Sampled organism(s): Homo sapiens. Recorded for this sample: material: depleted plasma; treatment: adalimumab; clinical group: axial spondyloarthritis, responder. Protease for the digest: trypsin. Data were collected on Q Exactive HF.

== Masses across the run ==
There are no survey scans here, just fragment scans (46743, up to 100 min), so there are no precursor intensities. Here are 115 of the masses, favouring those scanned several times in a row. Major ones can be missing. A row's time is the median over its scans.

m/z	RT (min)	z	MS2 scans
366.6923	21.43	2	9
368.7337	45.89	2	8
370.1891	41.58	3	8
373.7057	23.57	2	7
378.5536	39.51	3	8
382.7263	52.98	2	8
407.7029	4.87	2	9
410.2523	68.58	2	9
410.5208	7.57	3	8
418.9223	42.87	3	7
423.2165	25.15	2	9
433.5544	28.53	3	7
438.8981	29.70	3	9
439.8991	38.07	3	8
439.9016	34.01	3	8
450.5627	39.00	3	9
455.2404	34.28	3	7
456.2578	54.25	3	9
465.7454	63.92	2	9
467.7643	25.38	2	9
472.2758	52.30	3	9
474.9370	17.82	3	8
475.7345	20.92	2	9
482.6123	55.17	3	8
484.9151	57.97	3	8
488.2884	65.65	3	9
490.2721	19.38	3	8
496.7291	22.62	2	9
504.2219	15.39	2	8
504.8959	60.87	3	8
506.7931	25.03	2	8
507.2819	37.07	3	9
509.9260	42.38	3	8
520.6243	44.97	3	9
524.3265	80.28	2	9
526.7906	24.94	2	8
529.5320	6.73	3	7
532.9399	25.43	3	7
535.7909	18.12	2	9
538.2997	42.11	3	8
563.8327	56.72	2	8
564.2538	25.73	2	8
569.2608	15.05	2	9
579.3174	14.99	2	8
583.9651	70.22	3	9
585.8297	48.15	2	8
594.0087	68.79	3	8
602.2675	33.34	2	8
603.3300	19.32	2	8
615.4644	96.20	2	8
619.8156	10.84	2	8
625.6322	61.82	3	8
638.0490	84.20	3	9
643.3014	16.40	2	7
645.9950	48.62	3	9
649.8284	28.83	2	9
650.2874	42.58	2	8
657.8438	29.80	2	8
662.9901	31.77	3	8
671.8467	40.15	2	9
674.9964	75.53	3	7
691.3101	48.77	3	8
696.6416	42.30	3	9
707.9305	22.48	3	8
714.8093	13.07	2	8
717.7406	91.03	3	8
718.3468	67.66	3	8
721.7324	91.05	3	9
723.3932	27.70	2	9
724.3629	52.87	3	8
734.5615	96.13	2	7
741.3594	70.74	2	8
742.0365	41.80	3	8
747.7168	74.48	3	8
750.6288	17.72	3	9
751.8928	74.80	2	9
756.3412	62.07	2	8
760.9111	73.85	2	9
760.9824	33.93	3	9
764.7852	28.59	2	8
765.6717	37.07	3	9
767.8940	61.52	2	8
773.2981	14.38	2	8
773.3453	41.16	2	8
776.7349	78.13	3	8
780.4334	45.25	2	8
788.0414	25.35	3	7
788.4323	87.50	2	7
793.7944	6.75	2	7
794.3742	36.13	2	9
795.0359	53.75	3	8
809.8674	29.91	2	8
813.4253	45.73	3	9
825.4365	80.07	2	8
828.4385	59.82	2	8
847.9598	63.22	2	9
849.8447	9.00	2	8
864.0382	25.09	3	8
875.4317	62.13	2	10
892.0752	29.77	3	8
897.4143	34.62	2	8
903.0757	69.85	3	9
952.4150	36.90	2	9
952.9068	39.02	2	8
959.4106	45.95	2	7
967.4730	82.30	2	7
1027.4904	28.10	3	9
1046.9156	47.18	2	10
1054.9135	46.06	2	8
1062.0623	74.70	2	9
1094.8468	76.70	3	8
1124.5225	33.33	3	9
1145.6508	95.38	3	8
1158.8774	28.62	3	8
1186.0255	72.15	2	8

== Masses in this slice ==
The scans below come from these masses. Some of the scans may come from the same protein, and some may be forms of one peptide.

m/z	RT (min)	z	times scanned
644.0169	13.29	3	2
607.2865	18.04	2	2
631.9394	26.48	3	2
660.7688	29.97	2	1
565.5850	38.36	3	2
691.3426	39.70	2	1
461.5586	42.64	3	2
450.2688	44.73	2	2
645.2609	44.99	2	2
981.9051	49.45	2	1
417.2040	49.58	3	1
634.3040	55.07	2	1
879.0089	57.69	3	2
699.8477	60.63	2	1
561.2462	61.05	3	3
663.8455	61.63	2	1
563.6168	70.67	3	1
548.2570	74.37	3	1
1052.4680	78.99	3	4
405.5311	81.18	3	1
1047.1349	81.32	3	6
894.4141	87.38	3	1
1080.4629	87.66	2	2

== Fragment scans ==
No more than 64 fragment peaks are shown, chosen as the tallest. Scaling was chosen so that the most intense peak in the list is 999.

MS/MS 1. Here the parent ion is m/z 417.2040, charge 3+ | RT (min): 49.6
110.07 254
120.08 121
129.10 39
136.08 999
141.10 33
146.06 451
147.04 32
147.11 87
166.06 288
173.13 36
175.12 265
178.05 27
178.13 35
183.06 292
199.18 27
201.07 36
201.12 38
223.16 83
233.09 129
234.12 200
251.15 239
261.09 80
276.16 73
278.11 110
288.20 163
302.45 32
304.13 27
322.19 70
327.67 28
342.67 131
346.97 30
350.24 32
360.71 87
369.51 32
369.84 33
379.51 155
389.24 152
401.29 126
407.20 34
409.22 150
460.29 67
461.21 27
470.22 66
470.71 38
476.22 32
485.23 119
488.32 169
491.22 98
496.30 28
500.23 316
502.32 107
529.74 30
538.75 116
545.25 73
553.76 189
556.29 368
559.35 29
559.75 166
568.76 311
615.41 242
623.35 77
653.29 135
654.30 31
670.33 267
Ions assigned: 175.12 -> y1; 288.20 -> y2; 401.29 -> y3; 488.32 -> y4; 559.35 -> y5; 500.23 -> y8(2+); 568.76 -> y9(2+); 379.51 -> y9(3+); 251.15 -> b2; 491.22 -> y8-18(2+); 559.75 -> y9-18(2+); 223.16 -> a2; 110.07 -> imm H
ID: IHWESASLLR plus a calcium ion in place of two protons (+37.947 Da), site not determined 90%
From: Complement C3 (C3, P01024)

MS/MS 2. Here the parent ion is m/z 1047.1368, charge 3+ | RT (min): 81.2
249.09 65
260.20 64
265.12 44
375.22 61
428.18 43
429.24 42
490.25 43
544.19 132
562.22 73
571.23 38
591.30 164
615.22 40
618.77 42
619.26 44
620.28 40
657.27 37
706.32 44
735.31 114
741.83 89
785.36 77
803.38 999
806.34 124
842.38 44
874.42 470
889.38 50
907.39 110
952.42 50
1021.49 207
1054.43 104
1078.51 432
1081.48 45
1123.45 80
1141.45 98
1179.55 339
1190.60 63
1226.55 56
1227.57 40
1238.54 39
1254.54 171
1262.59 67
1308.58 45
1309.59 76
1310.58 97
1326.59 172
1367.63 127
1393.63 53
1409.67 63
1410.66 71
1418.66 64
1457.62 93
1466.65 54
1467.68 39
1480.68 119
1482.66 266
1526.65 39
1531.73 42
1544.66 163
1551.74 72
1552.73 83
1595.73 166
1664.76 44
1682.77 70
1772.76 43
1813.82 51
Ions assigned: 260.20 -> y2; 375.22 -> y3; 490.25 -> y4; 591.30 -> y5; 706.32 -> y6; 803.38 -> y7; 874.42 -> y8; 1021.49 -> y9; 1078.51 -> y10; 1179.55 -> y11; 1326.59 -> y12; 1457.62 -> y13; 1544.66 -> y14; 1772.76 -> y16; 620.28 -> b5; 735.31 -> b6; 806.34 -> b7; 907.39 -> b8; 1054.43 -> b9; 1141.45 -> b10; 571.23 -> b10(2+); 1254.54 -> b11; 1367.63 -> b12; 1482.66 -> b13; 741.83 -> b13(2+); 1595.73 -> b14; 1682.77 -> b15; 1813.82 -> b16; 785.36 -> y7-18; 1262.59 -> y12-64; 1308.58 -> y12-18; 1393.63 -> y13-64; 1526.65 -> y14-18; 889.38 -> b8-18; 1123.45 -> b10-18; 562.22 -> b10-18(2+); 618.77 -> b11-18(2+); 619.26 -> b11-17(2+); 1418.66 -> b13-64; 1531.73 -> b14-64; 1664.76 -> b15-18; 1226.55 -> a11; 249.09 -> internal-TM(ox); 429.24 -> internal-SILD; 544.19 -> internal-PDTDD; 657.27 -> internal-PDTDDL
ID: YRGDQDATM(ox)SILDISMM(ox)TGFAPDTDDLK 95%
From: Complement C3 (C3, P01024)

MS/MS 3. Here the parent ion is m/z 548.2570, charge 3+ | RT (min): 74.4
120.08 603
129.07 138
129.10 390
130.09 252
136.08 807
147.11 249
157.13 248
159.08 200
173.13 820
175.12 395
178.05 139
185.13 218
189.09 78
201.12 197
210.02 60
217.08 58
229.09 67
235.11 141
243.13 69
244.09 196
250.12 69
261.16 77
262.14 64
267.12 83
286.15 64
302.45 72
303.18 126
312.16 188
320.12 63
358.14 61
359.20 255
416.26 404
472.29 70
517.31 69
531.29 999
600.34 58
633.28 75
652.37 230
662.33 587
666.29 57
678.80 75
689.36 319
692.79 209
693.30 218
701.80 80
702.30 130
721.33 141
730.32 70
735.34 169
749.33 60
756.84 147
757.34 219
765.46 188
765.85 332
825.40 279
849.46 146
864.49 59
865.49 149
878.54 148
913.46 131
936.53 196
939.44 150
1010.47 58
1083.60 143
Ions assigned: 175.12 -> y1; 303.18 -> y2; 416.26 -> y3; 531.29 -> y4; 662.33 -> y5; 825.40 -> y6; 939.44 -> y7; 1010.47 -> y8; 129.07 -> b2; 244.09 -> b3; 633.28 -> b6; 286.15 -> y2-17; 749.33 -> y12-17(2+); 320.12 -> internal-GDF; 120.08 -> imm F; 136.08 -> imm Y
ID: AGDFLEANYMN(deam)LQR 99%
From: Complement C3 (C3, P01024)

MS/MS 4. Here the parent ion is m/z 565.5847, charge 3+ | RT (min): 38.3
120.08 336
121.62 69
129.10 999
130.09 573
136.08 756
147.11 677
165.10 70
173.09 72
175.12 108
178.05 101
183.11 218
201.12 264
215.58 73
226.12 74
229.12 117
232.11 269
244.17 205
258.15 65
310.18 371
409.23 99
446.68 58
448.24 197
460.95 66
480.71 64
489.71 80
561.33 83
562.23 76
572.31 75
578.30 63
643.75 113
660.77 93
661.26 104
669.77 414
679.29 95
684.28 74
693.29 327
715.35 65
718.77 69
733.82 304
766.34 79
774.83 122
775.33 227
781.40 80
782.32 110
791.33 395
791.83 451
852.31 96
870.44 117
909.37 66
Ions assigned: 147.11 -> y1; 310.18 -> y2; 572.31 -> y4; 489.71 -> y8(2+); 669.77 -> y11(2+); 733.82 -> y12(2+); 791.33 -> y13(2+); 229.12 -> b2; 562.23 -> b10(2+); 643.75 -> b11(2+); 693.29 -> b12(2+); 774.83 -> b13(2+); 129.10 -> y1-18; 130.09 -> y1-17; 480.71 -> y8-18(2+); 660.77 -> y11-18(2+); 661.26 -> y11-17(2+); 782.32 -> y13-18(2+); 684.28 -> b12-18(2+); 201.12 -> a2; 136.08 -> imm Y; 775.33 -> b13(2+) 13C; 791.83 -> y13(2+) 13C
ID: LDKAC(cam)EPGVDYVYK plus a calcium ion in place of two protons (+37.947 Da), site not determined 90%
From: Complement C3 (C3, P01024)

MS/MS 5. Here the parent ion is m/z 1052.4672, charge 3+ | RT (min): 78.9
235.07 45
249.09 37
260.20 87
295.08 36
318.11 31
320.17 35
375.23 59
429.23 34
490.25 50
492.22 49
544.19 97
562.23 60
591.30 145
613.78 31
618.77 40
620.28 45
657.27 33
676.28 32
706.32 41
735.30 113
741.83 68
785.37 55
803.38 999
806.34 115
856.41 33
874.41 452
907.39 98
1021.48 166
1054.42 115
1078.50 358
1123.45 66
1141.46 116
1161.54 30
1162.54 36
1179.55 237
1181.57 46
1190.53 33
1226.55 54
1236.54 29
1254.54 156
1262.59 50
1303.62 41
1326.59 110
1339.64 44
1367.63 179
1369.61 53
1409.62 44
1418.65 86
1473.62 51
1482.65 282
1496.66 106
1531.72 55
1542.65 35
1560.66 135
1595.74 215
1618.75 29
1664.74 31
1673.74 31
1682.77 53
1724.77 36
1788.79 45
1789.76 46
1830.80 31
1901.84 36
Compared with scan 2, the neutral mass is about 15.99 Da heavier. Recurring here: scan 2's y4, y5, y6, y7, y8, y9, y10 and y11. Shifted by that mass: scan 2's y13 to 1473.62, y14 to 1560.66.
Ions assigned: 260.20 -> y2; 375.23 -> y3; 490.25 -> y4; 591.30 -> y5; 706.32 -> y6; 803.38 -> y7; 874.41 -> y8; 1021.48 -> y9; 1078.50 -> y10; 1179.55 -> y11; 1473.62 -> y13; 1560.66 -> y14; 1673.74 -> y15; 1901.84 -> y17; 1496.66 -> y27(2+); 320.17 -> b2; 492.22 -> b4; 620.28 -> b5; 735.30 -> b6; 806.34 -> b7; 907.39 -> b8; 1054.42 -> b9; 1141.46 -> b10; 1254.54 -> b11; 1367.63 -> b12; 1482.65 -> b13; 741.83 -> b13(2+); 1595.74 -> b14; 1682.77 -> b15; 785.37 -> y7-18; 856.41 -> y8-18; 1161.54 -> y11-18; 1542.65 -> y14-18; 1409.62 -> y26-18(2+); 1123.45 -> b10-18; 562.23 -> b10-18(2+); 1236.54 -> b11-18; 618.77 -> b11-18(2+); 1418.65 -> b13-64; 1226.55 -> a11; 1339.64 -> a12; 235.07 -> internal-M(ox)S; 249.09 -> internal-TM(ox); 295.08 -> internal-MM(diox); 429.23 -> internal-SILD; 544.19 -> internal-PDTDD; 657.27 -> internal-PDTDDL; 1162.54 -> y11-18 13C
ID: YRGDQDATM(ox)SILDISMM(diox)TGFAPDTDDLK 65% / YRGDQDATM(ox)SILDISM(diox)MTGFAPDTDDLK 25%
From: Complement C3 (C3, P01024)

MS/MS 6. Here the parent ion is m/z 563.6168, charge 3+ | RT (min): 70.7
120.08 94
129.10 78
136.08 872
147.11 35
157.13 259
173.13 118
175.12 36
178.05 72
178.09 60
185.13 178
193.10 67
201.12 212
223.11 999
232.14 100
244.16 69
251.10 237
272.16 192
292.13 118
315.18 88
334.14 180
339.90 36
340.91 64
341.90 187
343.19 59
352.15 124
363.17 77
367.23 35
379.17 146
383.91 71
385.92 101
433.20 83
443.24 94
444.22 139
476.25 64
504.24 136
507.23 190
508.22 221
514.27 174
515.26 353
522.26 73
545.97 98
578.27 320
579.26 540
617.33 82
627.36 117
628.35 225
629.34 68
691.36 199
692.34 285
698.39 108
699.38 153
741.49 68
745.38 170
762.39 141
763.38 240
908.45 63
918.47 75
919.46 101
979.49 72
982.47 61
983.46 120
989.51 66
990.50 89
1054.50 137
Ions assigned: 175.12 -> y1; 232.14 -> y2; 379.17 -> y3; 508.22 -> y4; 579.26 -> y5; 692.34 -> y6; 983.46 -> y9; 1054.50 -> y10; 251.10 -> b2; 352.15 -> b3; 522.26 -> b5; 315.18 -> y3-64; 444.22 -> y4-64; 515.26 -> y5-64; 919.46 -> y9-64; 990.50 -> y10-64; 334.14 -> b3-18; 433.20 -> b4-18; 504.24 -> b5-18; 617.33 -> b6-18; 745.38 -> b8-18; 908.45 -> b9-18; 979.49 -> b10-18; 223.11 -> a2; 157.13 -> internal-AI-28; 173.13 -> internal-TV-28; 185.13 -> internal-AI; 201.12 -> internal-TV; 272.16 -> internal-TVA; 292.13 -> internal-AGY; 363.17 -> internal-AGYA; 136.08 -> imm Y
ID: SYTVAIAGYALAQ(deam)M(ox)GR 95%
From: Complement C3 (C3, P01024)

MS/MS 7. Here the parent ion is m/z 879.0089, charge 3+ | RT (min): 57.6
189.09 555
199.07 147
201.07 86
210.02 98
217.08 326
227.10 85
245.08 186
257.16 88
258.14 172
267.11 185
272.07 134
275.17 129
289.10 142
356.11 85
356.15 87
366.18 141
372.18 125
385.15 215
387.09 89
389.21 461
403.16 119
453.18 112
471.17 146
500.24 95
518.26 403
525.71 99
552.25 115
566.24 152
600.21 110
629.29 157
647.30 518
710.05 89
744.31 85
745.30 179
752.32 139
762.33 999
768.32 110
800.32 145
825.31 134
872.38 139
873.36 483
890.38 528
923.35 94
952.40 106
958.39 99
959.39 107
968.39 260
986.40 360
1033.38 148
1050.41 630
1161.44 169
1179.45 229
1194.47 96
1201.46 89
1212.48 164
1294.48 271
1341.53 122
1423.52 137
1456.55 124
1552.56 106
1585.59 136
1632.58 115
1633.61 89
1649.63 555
Ions assigned: 275.17 -> y2; 389.21 -> y3; 518.26 -> y4; 647.30 -> y5; 762.33 -> y6; 890.38 -> y7; 1050.41 -> y8; 525.71 -> y8(2+); 1179.45 -> y9; 1294.48 -> y10; 1423.52 -> y11; 1552.56 -> y12; 1649.63 -> y13; 825.31 -> y13(2+); 217.08 -> b2; 403.16 -> b3; 768.32 -> b6; 986.40 -> b7; 1341.53 -> b10; 1456.55 -> b11; 1585.59 -> b12; 257.16 -> y2-18; 258.14 -> y2-17; 372.18 -> y3-17; 500.24 -> y4-18; 629.29 -> y5-18; 744.31 -> y6-18; 745.30 -> y6-17; 872.38 -> y7-18; 873.36 -> y7-17; 1033.38 -> y8-17; 1161.44 -> y9-18; 1632.58 -> y13-17; 1201.46 -> y18-17(2+); 199.07 -> b2-18; 385.15 -> b3-18; 968.39 -> b7-18; 1194.47 -> b9-18; 189.09 -> a2; 227.10 -> internal-PE; 245.08 -> internal-ED; 267.11 -> internal-EH; 289.10 -> internal-C(cam)Q; 366.18 -> internal-VEH; 453.18 -> internal-HW(diox)P; 471.17 -> internal-PEED; 552.25 -> internal-WVEH; 600.21 -> internal-PEEDE
ID: DTWVEHW(diox)PEEDEC(cam)QDEENQK 70%
From: Complement C3 (C3, P01024), if the peptide is right

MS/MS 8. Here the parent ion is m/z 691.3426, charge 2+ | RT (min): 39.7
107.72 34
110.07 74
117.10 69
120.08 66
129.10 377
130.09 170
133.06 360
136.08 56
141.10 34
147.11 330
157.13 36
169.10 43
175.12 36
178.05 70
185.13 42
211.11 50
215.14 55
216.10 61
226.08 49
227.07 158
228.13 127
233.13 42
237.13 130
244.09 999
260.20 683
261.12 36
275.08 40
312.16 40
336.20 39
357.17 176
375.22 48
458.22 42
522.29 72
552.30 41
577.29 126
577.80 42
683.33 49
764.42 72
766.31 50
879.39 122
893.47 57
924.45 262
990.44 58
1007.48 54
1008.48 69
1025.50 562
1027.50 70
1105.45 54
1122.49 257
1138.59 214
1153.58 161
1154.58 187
Ions assigned: 147.11 -> y1; 260.20 -> y2; 375.22 -> y3; 522.29 -> y4; 764.42 -> y6; 924.45 -> y7; 1025.50 -> y8; 1138.59 -> y9; 244.09 -> b2; 357.17 -> b3; 458.22 -> b4; 1122.49 -> b9; 129.10 -> y1-18; 130.09 -> y1-17; 1008.48 -> y8-17; 226.08 -> b2-18; 227.07 -> b2-17; 990.44 -> b8-17; 1105.45 -> b9-17; 216.10 -> a2; 215.14 -> internal-LT; 120.08 -> imm F
ID: DQLTC(cam)NKFDLK 99%
From: Complement C3 (C3, P01024)

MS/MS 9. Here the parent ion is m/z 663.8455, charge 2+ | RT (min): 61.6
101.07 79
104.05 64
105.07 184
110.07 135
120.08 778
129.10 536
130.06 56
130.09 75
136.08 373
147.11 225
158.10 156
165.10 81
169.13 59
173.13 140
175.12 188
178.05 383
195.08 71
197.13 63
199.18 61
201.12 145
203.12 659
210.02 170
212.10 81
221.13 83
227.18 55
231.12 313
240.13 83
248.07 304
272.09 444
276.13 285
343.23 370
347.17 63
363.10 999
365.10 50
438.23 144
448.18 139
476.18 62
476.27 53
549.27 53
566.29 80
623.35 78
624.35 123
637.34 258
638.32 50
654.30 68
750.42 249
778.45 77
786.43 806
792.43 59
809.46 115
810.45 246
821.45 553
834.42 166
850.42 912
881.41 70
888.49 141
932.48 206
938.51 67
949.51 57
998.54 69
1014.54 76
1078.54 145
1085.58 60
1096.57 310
Ions assigned: 147.11 -> y1; 438.23 -> y3; 566.29 -> y4; 637.34 -> y5; 821.45 -> y7; 949.51 -> y8; 1096.57 -> y9; 231.12 -> b2; 129.10 -> y1-18; 130.09 -> y1-17; 932.48 -> y8-17; 203.12 -> a2; 347.17 -> internal-FQA; 101.07 -> imm Q; 104.05 -> imm M; 120.08 -> imm F; 136.08 -> imm Y
ID: MVFQALAQYQK 99%
From: Complement C3 (C3, P01024)

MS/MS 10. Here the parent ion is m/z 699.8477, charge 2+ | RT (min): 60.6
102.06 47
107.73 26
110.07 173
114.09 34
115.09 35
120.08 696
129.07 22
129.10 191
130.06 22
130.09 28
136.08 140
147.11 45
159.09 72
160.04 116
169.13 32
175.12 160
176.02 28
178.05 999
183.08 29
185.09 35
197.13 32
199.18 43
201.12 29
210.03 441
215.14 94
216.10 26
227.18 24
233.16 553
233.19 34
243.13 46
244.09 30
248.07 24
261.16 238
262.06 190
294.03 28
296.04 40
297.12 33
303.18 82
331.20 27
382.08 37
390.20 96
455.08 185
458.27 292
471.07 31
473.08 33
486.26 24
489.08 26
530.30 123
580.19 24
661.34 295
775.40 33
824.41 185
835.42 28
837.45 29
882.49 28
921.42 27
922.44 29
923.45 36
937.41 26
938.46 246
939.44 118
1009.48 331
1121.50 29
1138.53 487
Ions assigned: 175.12 -> y1; 303.18 -> y2; 530.30 -> y4; 661.34 -> y5; 824.41 -> y6; 938.46 -> y7; 1009.48 -> y8; 1138.53 -> y9; 261.16 -> b2; 390.20 -> b3; 921.42 -> y7-17; 1121.50 -> y9-17; 233.16 -> a2; 215.14 -> internal-LE-28; 243.13 -> internal-LE; 102.06 -> imm E; 120.08 -> imm F; 136.08 -> imm Y
ID: FLEANYMNLQR 99%
From: Complement C3 (C3, P01024)

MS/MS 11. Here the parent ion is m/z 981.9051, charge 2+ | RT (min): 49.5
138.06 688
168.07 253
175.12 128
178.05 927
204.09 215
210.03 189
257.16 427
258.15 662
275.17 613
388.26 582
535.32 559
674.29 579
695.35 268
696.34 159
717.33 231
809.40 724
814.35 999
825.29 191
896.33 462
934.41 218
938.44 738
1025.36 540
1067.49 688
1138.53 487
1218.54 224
Ions assigned: 275.17 -> y2; 388.26 -> y3; 535.32 -> y4; 695.35 -> y5; 809.40 -> y6; 938.44 -> y7; 1067.49 -> y8; 1138.53 -> y9; 674.29 -> b5; 825.29 -> b6; 896.33 -> b7; 1025.36 -> b8; 257.16 -> y2-18; 258.15 -> y2-17
ID: DELC(cam)RC(triox)AEENC(cam)FIQK 85%
From: Complement C3 (C3, P01024)

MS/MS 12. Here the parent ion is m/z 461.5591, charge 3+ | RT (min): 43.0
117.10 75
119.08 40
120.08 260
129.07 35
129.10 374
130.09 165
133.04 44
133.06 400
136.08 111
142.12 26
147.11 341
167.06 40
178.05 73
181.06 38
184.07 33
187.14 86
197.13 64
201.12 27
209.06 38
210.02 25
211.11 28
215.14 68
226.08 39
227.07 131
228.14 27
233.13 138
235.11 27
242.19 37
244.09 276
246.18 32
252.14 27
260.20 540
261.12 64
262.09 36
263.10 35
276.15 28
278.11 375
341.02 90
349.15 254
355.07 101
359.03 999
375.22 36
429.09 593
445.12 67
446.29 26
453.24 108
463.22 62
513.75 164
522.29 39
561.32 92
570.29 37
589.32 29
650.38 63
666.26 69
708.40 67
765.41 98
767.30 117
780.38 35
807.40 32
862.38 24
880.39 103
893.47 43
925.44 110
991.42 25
Relative to scan 8, the neutral mass is about 0.98 Da heavier. Recurring here: that scan's b2, y1, y2, y3 and y4. Shifted by that mass: scan 8's y6 to 765.41, y7 to 925.44.
Ions assigned: 147.11 -> y1; 260.20 -> y2; 375.22 -> y3; 522.29 -> y4; 650.38 -> y5; 765.41 -> y6; 925.44 -> y7; 463.22 -> y7(2+); 513.75 -> y8(2+); 570.29 -> y9(2+); 244.09 -> b2; 129.10 -> y1-18; 130.09 -> y1-17; 242.19 -> y2-18; 226.08 -> b2-18; 227.07 -> b2-17; 991.42 -> b8-17; 120.08 -> imm F; 133.04 -> imm C(cam)
ID: DQLTC(cam)N(deam)KFDLK 99%
From: Complement C3 (C3, P01024)

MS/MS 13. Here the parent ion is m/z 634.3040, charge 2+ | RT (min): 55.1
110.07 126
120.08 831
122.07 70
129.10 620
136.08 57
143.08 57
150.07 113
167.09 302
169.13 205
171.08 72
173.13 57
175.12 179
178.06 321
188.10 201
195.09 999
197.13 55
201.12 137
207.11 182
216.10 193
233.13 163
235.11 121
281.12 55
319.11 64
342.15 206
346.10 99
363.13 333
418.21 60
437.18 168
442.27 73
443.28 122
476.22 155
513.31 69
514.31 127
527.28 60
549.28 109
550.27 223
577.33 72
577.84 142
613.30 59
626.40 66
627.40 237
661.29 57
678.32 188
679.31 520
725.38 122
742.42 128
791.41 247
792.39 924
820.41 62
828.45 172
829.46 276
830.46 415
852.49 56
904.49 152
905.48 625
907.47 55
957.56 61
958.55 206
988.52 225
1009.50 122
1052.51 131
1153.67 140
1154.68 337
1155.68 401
Ions assigned: no assignments
ID: unassigned

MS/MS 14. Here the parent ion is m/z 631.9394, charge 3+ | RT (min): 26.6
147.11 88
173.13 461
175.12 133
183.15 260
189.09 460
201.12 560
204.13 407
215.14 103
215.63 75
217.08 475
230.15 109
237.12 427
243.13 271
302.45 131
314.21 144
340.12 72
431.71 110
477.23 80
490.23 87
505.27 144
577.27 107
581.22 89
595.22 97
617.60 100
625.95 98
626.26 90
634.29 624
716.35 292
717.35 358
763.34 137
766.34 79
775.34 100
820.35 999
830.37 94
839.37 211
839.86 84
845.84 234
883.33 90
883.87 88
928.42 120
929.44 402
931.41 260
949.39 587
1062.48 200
Ions assigned: 147.11 -> y1; 204.13 -> y2; 505.27 -> y5; 839.37 -> y15(2+); 217.08 -> b2; 595.22 -> b10(2+); 845.84 -> b15(2+); 830.37 -> y15-18(2+); 189.09 -> a2; 625.95 -> precursor-18(3+); 626.26 -> precursor-17(3+)
ID: SEETKENEGFTVTAEGK plus a calcium ion in place of two protons (+37.947 Da), site not determined 40%
From: Complement C3 (C3, P01024), if the peptide is right

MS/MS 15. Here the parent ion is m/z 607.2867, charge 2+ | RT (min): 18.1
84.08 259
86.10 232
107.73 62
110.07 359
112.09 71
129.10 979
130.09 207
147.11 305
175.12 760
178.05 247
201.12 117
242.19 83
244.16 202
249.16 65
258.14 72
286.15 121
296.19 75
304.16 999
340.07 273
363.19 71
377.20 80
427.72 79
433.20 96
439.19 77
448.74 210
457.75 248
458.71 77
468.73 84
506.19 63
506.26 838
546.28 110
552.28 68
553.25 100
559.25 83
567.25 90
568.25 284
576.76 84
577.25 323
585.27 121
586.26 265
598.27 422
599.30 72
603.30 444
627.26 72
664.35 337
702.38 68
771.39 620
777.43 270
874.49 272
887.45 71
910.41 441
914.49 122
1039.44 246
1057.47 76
Ions assigned: 175.12 -> y1; 304.16 -> y2; 433.20 -> y3; 546.28 -> y4; 874.49 -> y7; 340.07 -> b3; 567.25 -> b5; 910.41 -> b8; 1039.44 -> b9; 286.15 -> y2-18; 598.27 -> precursor-18(2+); 84.08 -> imm K-17; 86.10 -> imm L/I; 112.09 -> imm R-17
ID: SDDKVTLEER and a sodium ion in place of a proton (+21.982 Da), position not fixed by the fragments 90%
From: Complement C3 (C3, P01024)

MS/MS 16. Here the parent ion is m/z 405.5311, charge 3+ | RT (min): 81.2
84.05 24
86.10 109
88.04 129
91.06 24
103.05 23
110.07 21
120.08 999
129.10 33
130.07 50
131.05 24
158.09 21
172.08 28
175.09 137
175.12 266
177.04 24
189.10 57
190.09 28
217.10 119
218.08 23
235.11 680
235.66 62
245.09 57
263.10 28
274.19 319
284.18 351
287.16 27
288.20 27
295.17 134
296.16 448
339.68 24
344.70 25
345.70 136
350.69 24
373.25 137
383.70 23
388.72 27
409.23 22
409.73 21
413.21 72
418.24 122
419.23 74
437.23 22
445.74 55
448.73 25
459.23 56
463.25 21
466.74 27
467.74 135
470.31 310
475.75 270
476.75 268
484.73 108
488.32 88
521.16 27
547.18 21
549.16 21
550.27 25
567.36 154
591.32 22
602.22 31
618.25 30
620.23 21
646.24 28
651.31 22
Ions assigned: 175.12 -> y1; 274.19 -> y2; 373.25 -> y3; 470.31 -> y4; 235.66 -> y4(2+); 567.36 -> y5; 284.18 -> y5(2+); 476.75 -> y8(2+); 550.27 -> y9(2+); 263.10 -> b2; 549.16 -> b4; 158.09 -> y1-17; 467.74 -> y8-18(2+); 245.09 -> b2-18; 88.04 -> a1; 235.11 -> a2; 521.16 -> a4; 120.08 -> imm F
ID: DFDFVPPVVR plus an aluminium ion in place of three protons (+23.958 Da), site not determined 90%
From: Complement C3 (C3, P01024)

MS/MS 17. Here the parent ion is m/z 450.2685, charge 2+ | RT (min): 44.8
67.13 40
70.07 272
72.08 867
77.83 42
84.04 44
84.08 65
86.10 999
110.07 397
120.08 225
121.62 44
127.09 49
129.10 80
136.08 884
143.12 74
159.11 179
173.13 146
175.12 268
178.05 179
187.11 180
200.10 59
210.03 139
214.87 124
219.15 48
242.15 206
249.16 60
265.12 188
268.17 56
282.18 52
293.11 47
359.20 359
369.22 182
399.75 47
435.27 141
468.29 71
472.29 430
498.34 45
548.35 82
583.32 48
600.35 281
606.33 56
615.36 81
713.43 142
Ions assigned: 175.12 -> y1; 359.20 -> y3; 472.29 -> y4; 600.35 -> y5; 713.43 -> y6; 187.11 -> b2; 583.32 -> y5-17; 282.18 -> b3-18; 159.11 -> a2; 242.15 -> internal-LQ; 70.07 -> imm P; 72.08 -> imm V; 84.04 -> imm Q-17; 86.10 -> imm L/I
ID: VSLQLPSR 50% / VSIQLPSR 50%
From: Complement C3 (C3, P01024)

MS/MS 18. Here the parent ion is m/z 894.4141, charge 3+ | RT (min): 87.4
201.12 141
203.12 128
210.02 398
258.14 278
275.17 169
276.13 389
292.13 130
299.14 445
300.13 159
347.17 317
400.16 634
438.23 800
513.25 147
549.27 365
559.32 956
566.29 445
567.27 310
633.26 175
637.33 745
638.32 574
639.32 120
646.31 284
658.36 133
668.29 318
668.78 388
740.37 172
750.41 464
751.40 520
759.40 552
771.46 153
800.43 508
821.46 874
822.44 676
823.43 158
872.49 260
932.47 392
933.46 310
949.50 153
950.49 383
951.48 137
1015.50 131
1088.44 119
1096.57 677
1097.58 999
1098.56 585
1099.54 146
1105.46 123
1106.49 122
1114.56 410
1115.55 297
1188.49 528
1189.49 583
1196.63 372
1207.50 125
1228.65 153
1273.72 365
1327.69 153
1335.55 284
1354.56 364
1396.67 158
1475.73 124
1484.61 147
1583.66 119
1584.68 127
Ions assigned: 275.17 -> y2; 438.23 -> y3; 566.29 -> y4; 637.33 -> y5; 750.41 -> y6; 821.46 -> y7; 950.49 -> y8; 1196.63 -> y10; 1105.46 -> b11; 1484.61 -> b14; 1583.66 -> b15; 258.14 -> y2-17; 549.27 -> y4-17; 933.46 -> y8-17; 1088.44 -> b11-17; 1188.49 -> b12-18; 1189.49 -> b12-17; 1335.55 -> b13-18; 299.14 -> a2; 1584.68 -> b15 13C
ID: YYGGGYGSTQATFMVFQ(deam)ALAQYQK via the M+1 peak 75% / YYGGGYGSTQ(deam)ATFMVFQ(deam)ALAQYQK 5%
From: Complement C3 (C3, P01024), if the peptide is right

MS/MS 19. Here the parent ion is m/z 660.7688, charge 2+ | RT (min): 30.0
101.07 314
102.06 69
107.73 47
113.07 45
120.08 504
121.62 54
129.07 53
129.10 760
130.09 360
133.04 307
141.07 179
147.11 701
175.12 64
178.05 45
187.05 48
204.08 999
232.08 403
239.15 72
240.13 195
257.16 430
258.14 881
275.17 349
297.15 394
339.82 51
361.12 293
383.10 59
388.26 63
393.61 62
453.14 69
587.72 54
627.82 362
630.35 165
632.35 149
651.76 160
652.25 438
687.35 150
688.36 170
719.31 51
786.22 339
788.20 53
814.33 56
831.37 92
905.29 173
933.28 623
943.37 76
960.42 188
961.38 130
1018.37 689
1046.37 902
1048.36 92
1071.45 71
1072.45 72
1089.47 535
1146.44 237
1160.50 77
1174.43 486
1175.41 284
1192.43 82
Ions assigned: 147.11 -> y1; 275.17 -> y2; 388.26 -> y3; 960.42 -> y7; 1089.47 -> y8; 1160.50 -> y9; 232.08 -> b2; 361.12 -> b3; 786.22 -> b6; 933.28 -> b7; 1046.37 -> b8; 1174.43 -> b9; 129.10 -> y1-18; 130.09 -> y1-17; 257.16 -> y2-18; 258.14 -> y2-17; 1071.45 -> y8-18; 1072.45 -> y8-17; 133.04 -> a1; 204.08 -> a2; 905.29 -> a7; 1018.37 -> a8; 1146.44 -> a9; 651.76 -> precursor-18(2+); 652.25 -> precursor-17(2+); 101.07 -> imm Q; 102.06 -> imm E; 120.08 -> imm F
ID: C(cam)AEENC(cam)FIQK + a sodium ion in place of a proton (+21.982 Da) (site open) 90%
From: Complement C3 (C3, P01024)

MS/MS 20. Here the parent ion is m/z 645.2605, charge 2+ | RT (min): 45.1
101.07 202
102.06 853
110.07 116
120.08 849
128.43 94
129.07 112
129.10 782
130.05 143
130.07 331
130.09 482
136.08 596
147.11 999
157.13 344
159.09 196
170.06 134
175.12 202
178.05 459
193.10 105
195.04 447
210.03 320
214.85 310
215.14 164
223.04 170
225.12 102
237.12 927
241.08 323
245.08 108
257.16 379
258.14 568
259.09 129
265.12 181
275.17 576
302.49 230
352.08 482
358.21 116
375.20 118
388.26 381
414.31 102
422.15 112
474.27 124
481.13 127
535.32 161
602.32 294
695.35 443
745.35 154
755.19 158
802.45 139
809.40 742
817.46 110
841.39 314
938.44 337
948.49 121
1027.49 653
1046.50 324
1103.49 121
Against scan 11, the neutral mass is about 673.29 Da lighter. Shared peaks include scan 11's y2, y3, y4, y5, y6 and y7. Moved by the same mass: that scan's b7 to 223.04 (b2 here), b8 to 352.08 (b3 here).
Ions assigned: 147.11 -> y1; 275.17 -> y2; 388.26 -> y3; 535.32 -> y4; 695.35 -> y5; 809.40 -> y6; 938.44 -> y7; 223.04 -> b2; 352.08 -> b3; 481.13 -> b4; 755.19 -> b6; 129.10 -> y1-18; 130.09 -> y1-17; 257.16 -> y2-18; 258.14 -> y2-17; 195.04 -> a2; 422.15 -> internal-NC(cam)F; 101.07 -> imm Q; 102.06 -> imm E; 120.08 -> imm F
ID: C(triox)AEENC(cam)FIQK 85%
From: Complement C3 (C3, P01024)

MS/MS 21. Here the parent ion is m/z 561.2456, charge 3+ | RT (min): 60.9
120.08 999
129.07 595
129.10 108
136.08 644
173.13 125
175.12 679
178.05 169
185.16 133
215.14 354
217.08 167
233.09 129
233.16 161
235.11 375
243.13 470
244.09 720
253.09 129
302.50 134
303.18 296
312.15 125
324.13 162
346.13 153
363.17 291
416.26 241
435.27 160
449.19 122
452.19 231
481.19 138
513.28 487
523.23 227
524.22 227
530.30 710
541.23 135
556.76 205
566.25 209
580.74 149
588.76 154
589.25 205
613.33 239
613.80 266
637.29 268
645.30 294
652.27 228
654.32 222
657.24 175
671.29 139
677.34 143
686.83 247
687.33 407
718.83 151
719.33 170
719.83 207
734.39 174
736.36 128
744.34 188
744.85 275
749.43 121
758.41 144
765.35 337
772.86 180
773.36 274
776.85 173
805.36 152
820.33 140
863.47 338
Against scan 3, this peptide measures about 38.97 Da heavier. The peaks in common include scan 3's b2, b3, y1, y2 and y3.
Ions assigned: 175.12 -> y1; 303.18 -> y2; 416.26 -> y3; 530.30 -> y4; 677.34 -> y5; 719.83 -> y11(2+); 129.07 -> b2; 244.09 -> b3; 657.24 -> b6; 513.28 -> y4-17; 580.74 -> y9-18(2+); 120.08 -> imm F; 136.08 -> imm Y
ID: AGDFLEANYM(ox)NLQR with an aluminium ion in place of three protons (+23.958 Da) (unlocalised) 90%
From: Complement C3 (C3, P01024)

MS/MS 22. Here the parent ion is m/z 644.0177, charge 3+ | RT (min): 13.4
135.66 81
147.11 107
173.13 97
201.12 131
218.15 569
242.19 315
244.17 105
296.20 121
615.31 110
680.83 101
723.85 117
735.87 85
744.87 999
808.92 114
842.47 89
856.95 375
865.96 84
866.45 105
Ions assigned: 147.11 -> y1; 218.15 -> y2; 744.87 -> y13(2+); 808.92 -> y14(2+); 201.12 -> b2; 856.95 -> b15(2+); 735.87 -> y13-18(2+); 296.20 -> b3-18; 173.13 -> a2; 242.19 -> internal-IK
ID: VTIKPAPETEKRPQDAK + a sodium ion in place of a proton (+21.982 Da) (site open) 40%
From: Complement C3 (C3, P01024), if the peptide is right

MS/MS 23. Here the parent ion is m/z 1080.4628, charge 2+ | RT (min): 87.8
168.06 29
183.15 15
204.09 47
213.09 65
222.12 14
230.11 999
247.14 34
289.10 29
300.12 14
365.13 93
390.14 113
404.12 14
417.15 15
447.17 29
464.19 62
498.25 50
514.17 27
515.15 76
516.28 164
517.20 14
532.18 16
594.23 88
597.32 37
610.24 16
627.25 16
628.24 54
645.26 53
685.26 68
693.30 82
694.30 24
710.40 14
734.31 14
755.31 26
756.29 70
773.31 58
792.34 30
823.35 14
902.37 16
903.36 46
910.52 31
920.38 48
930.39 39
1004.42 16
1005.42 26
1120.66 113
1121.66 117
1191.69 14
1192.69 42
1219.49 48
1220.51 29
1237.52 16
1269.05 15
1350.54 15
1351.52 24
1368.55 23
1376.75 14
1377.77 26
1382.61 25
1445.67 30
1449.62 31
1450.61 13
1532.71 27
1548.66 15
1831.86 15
Ions assigned: 230.11 -> y2; 390.14 -> y3; 447.17 -> y4; 594.23 -> y5; 693.30 -> y6; 289.10 -> b2; 417.15 -> b3; 532.18 -> b4; 645.26 -> b5; 773.31 -> b7; 920.38 -> b8; 1237.52 -> b11; 1368.55 -> b12; 213.09 -> y2-17; 514.17 -> b4-18; 515.15 -> b4-17; 627.25 -> b5-18; 628.24 -> b5-17; 685.26 -> b6-17; 755.31 -> b7-18; 756.29 -> b7-17; 902.37 -> b8-18; 903.36 -> b8-17; 1004.42 -> b9-17; 1219.49 -> b11-18; 1350.54 -> b12-18; 1351.52 -> b12-17; 1449.62 -> b13-18; 1450.61 -> b13-17; 247.14 -> internal-VF; 365.13 -> internal-FGC(cam); 404.12 -> internal-C(cam)QD; 464.19 -> internal-VFGC(cam)
ID: QC(cam)QDLGAFTESMVVFGC(cam)PN 99%
From: Complement C3 (C3, P01024)

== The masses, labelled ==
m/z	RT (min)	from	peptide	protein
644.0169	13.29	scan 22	VTIKPAPETEKRPQDAK, carrying a sodium ion in place of a proton (+21.982 Da) at an undetermined site (only a guess)	C3, if the peptide is right
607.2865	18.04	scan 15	SDDKVTLEER and a sodium ion in place of a proton (+21.982 Da), position not fixed by the fragments	C3
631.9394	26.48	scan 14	SEETKENEGFTVTAEGK + a calcium ion in place of two protons (+37.947 Da) (site open) (only a guess)	C3, if the peptide is right
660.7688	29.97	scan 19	C(cam)AEENC(cam)FIQK plus a sodium ion in place of a proton (+21.982 Da), site not determined	C3
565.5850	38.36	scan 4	LDKAC(cam)EPGVDYVYK, carrying a calcium ion in place of two protons (+37.947 Da) at an undetermined site	C3
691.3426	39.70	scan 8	DQLTC(cam)NKFDLK	C3
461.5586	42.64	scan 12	DQLTC(cam)N(deam)KFDLK	C3
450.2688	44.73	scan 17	VSLQLPSR (I or L uncertain)	C3
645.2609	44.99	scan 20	C(triox)AEENC(cam)FIQK	C3
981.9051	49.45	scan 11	DELC(cam)RC(triox)AEENC(cam)FIQK	C3
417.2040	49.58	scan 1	IHWESASLLR with a calcium ion in place of two protons (+37.947 Da) (unlocalised)	C3
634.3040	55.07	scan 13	not assigned	-
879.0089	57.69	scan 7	DTWVEHW(diox)PEEDEC(cam)QDEENQK (uncertain)	C3, if the peptide is right
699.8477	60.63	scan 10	FLEANYMNLQR	C3
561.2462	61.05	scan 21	AGDFLEANYM(ox)NLQR with an aluminium ion in place of three protons (+23.958 Da); the site is not settled	C3
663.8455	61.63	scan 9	MVFQALAQYQK	C3
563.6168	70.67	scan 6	SYTVAIAGYALAQ(deam)M(ox)GR	C3
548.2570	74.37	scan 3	AGDFLEANYMN(deam)LQR	C3
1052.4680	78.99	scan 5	YRGDQDATM(ox)SILDISMM(diox)TGFAPDTDDLK (site uncertain)	C3
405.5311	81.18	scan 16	DFDFVPPVVR + an aluminium ion in place of three protons (+23.958 Da) (site open)	C3
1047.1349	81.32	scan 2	YRGDQDATM(ox)SILDISMM(ox)TGFAPDTDDLK	C3
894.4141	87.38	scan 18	YYGGGYGSTQATFMVFQ(deam)ALAQYQK via the M+1 peak (uncertain)	C3, if the peptide is right
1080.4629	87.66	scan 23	QC(cam)QDLGAFTESMVVFGC(cam)PN	C3

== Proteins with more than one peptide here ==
- Scans 1, 2, 3, 4, 5, 6, 8, 9, 10, 11, 12, 15, 16, 17, 19, 20, 21 and 23: 14 peptides of Complement C3 (C3, P01024). These scans cover residues 1172-1201, 1245-1254, 1274-1284, 1296-1303, 1311-1320, 1354-1364, 1392-1419, 1508-1546 and 1645-1663 of its 1663 residues. Scans 7, 14, 18 and 22 may belong here too.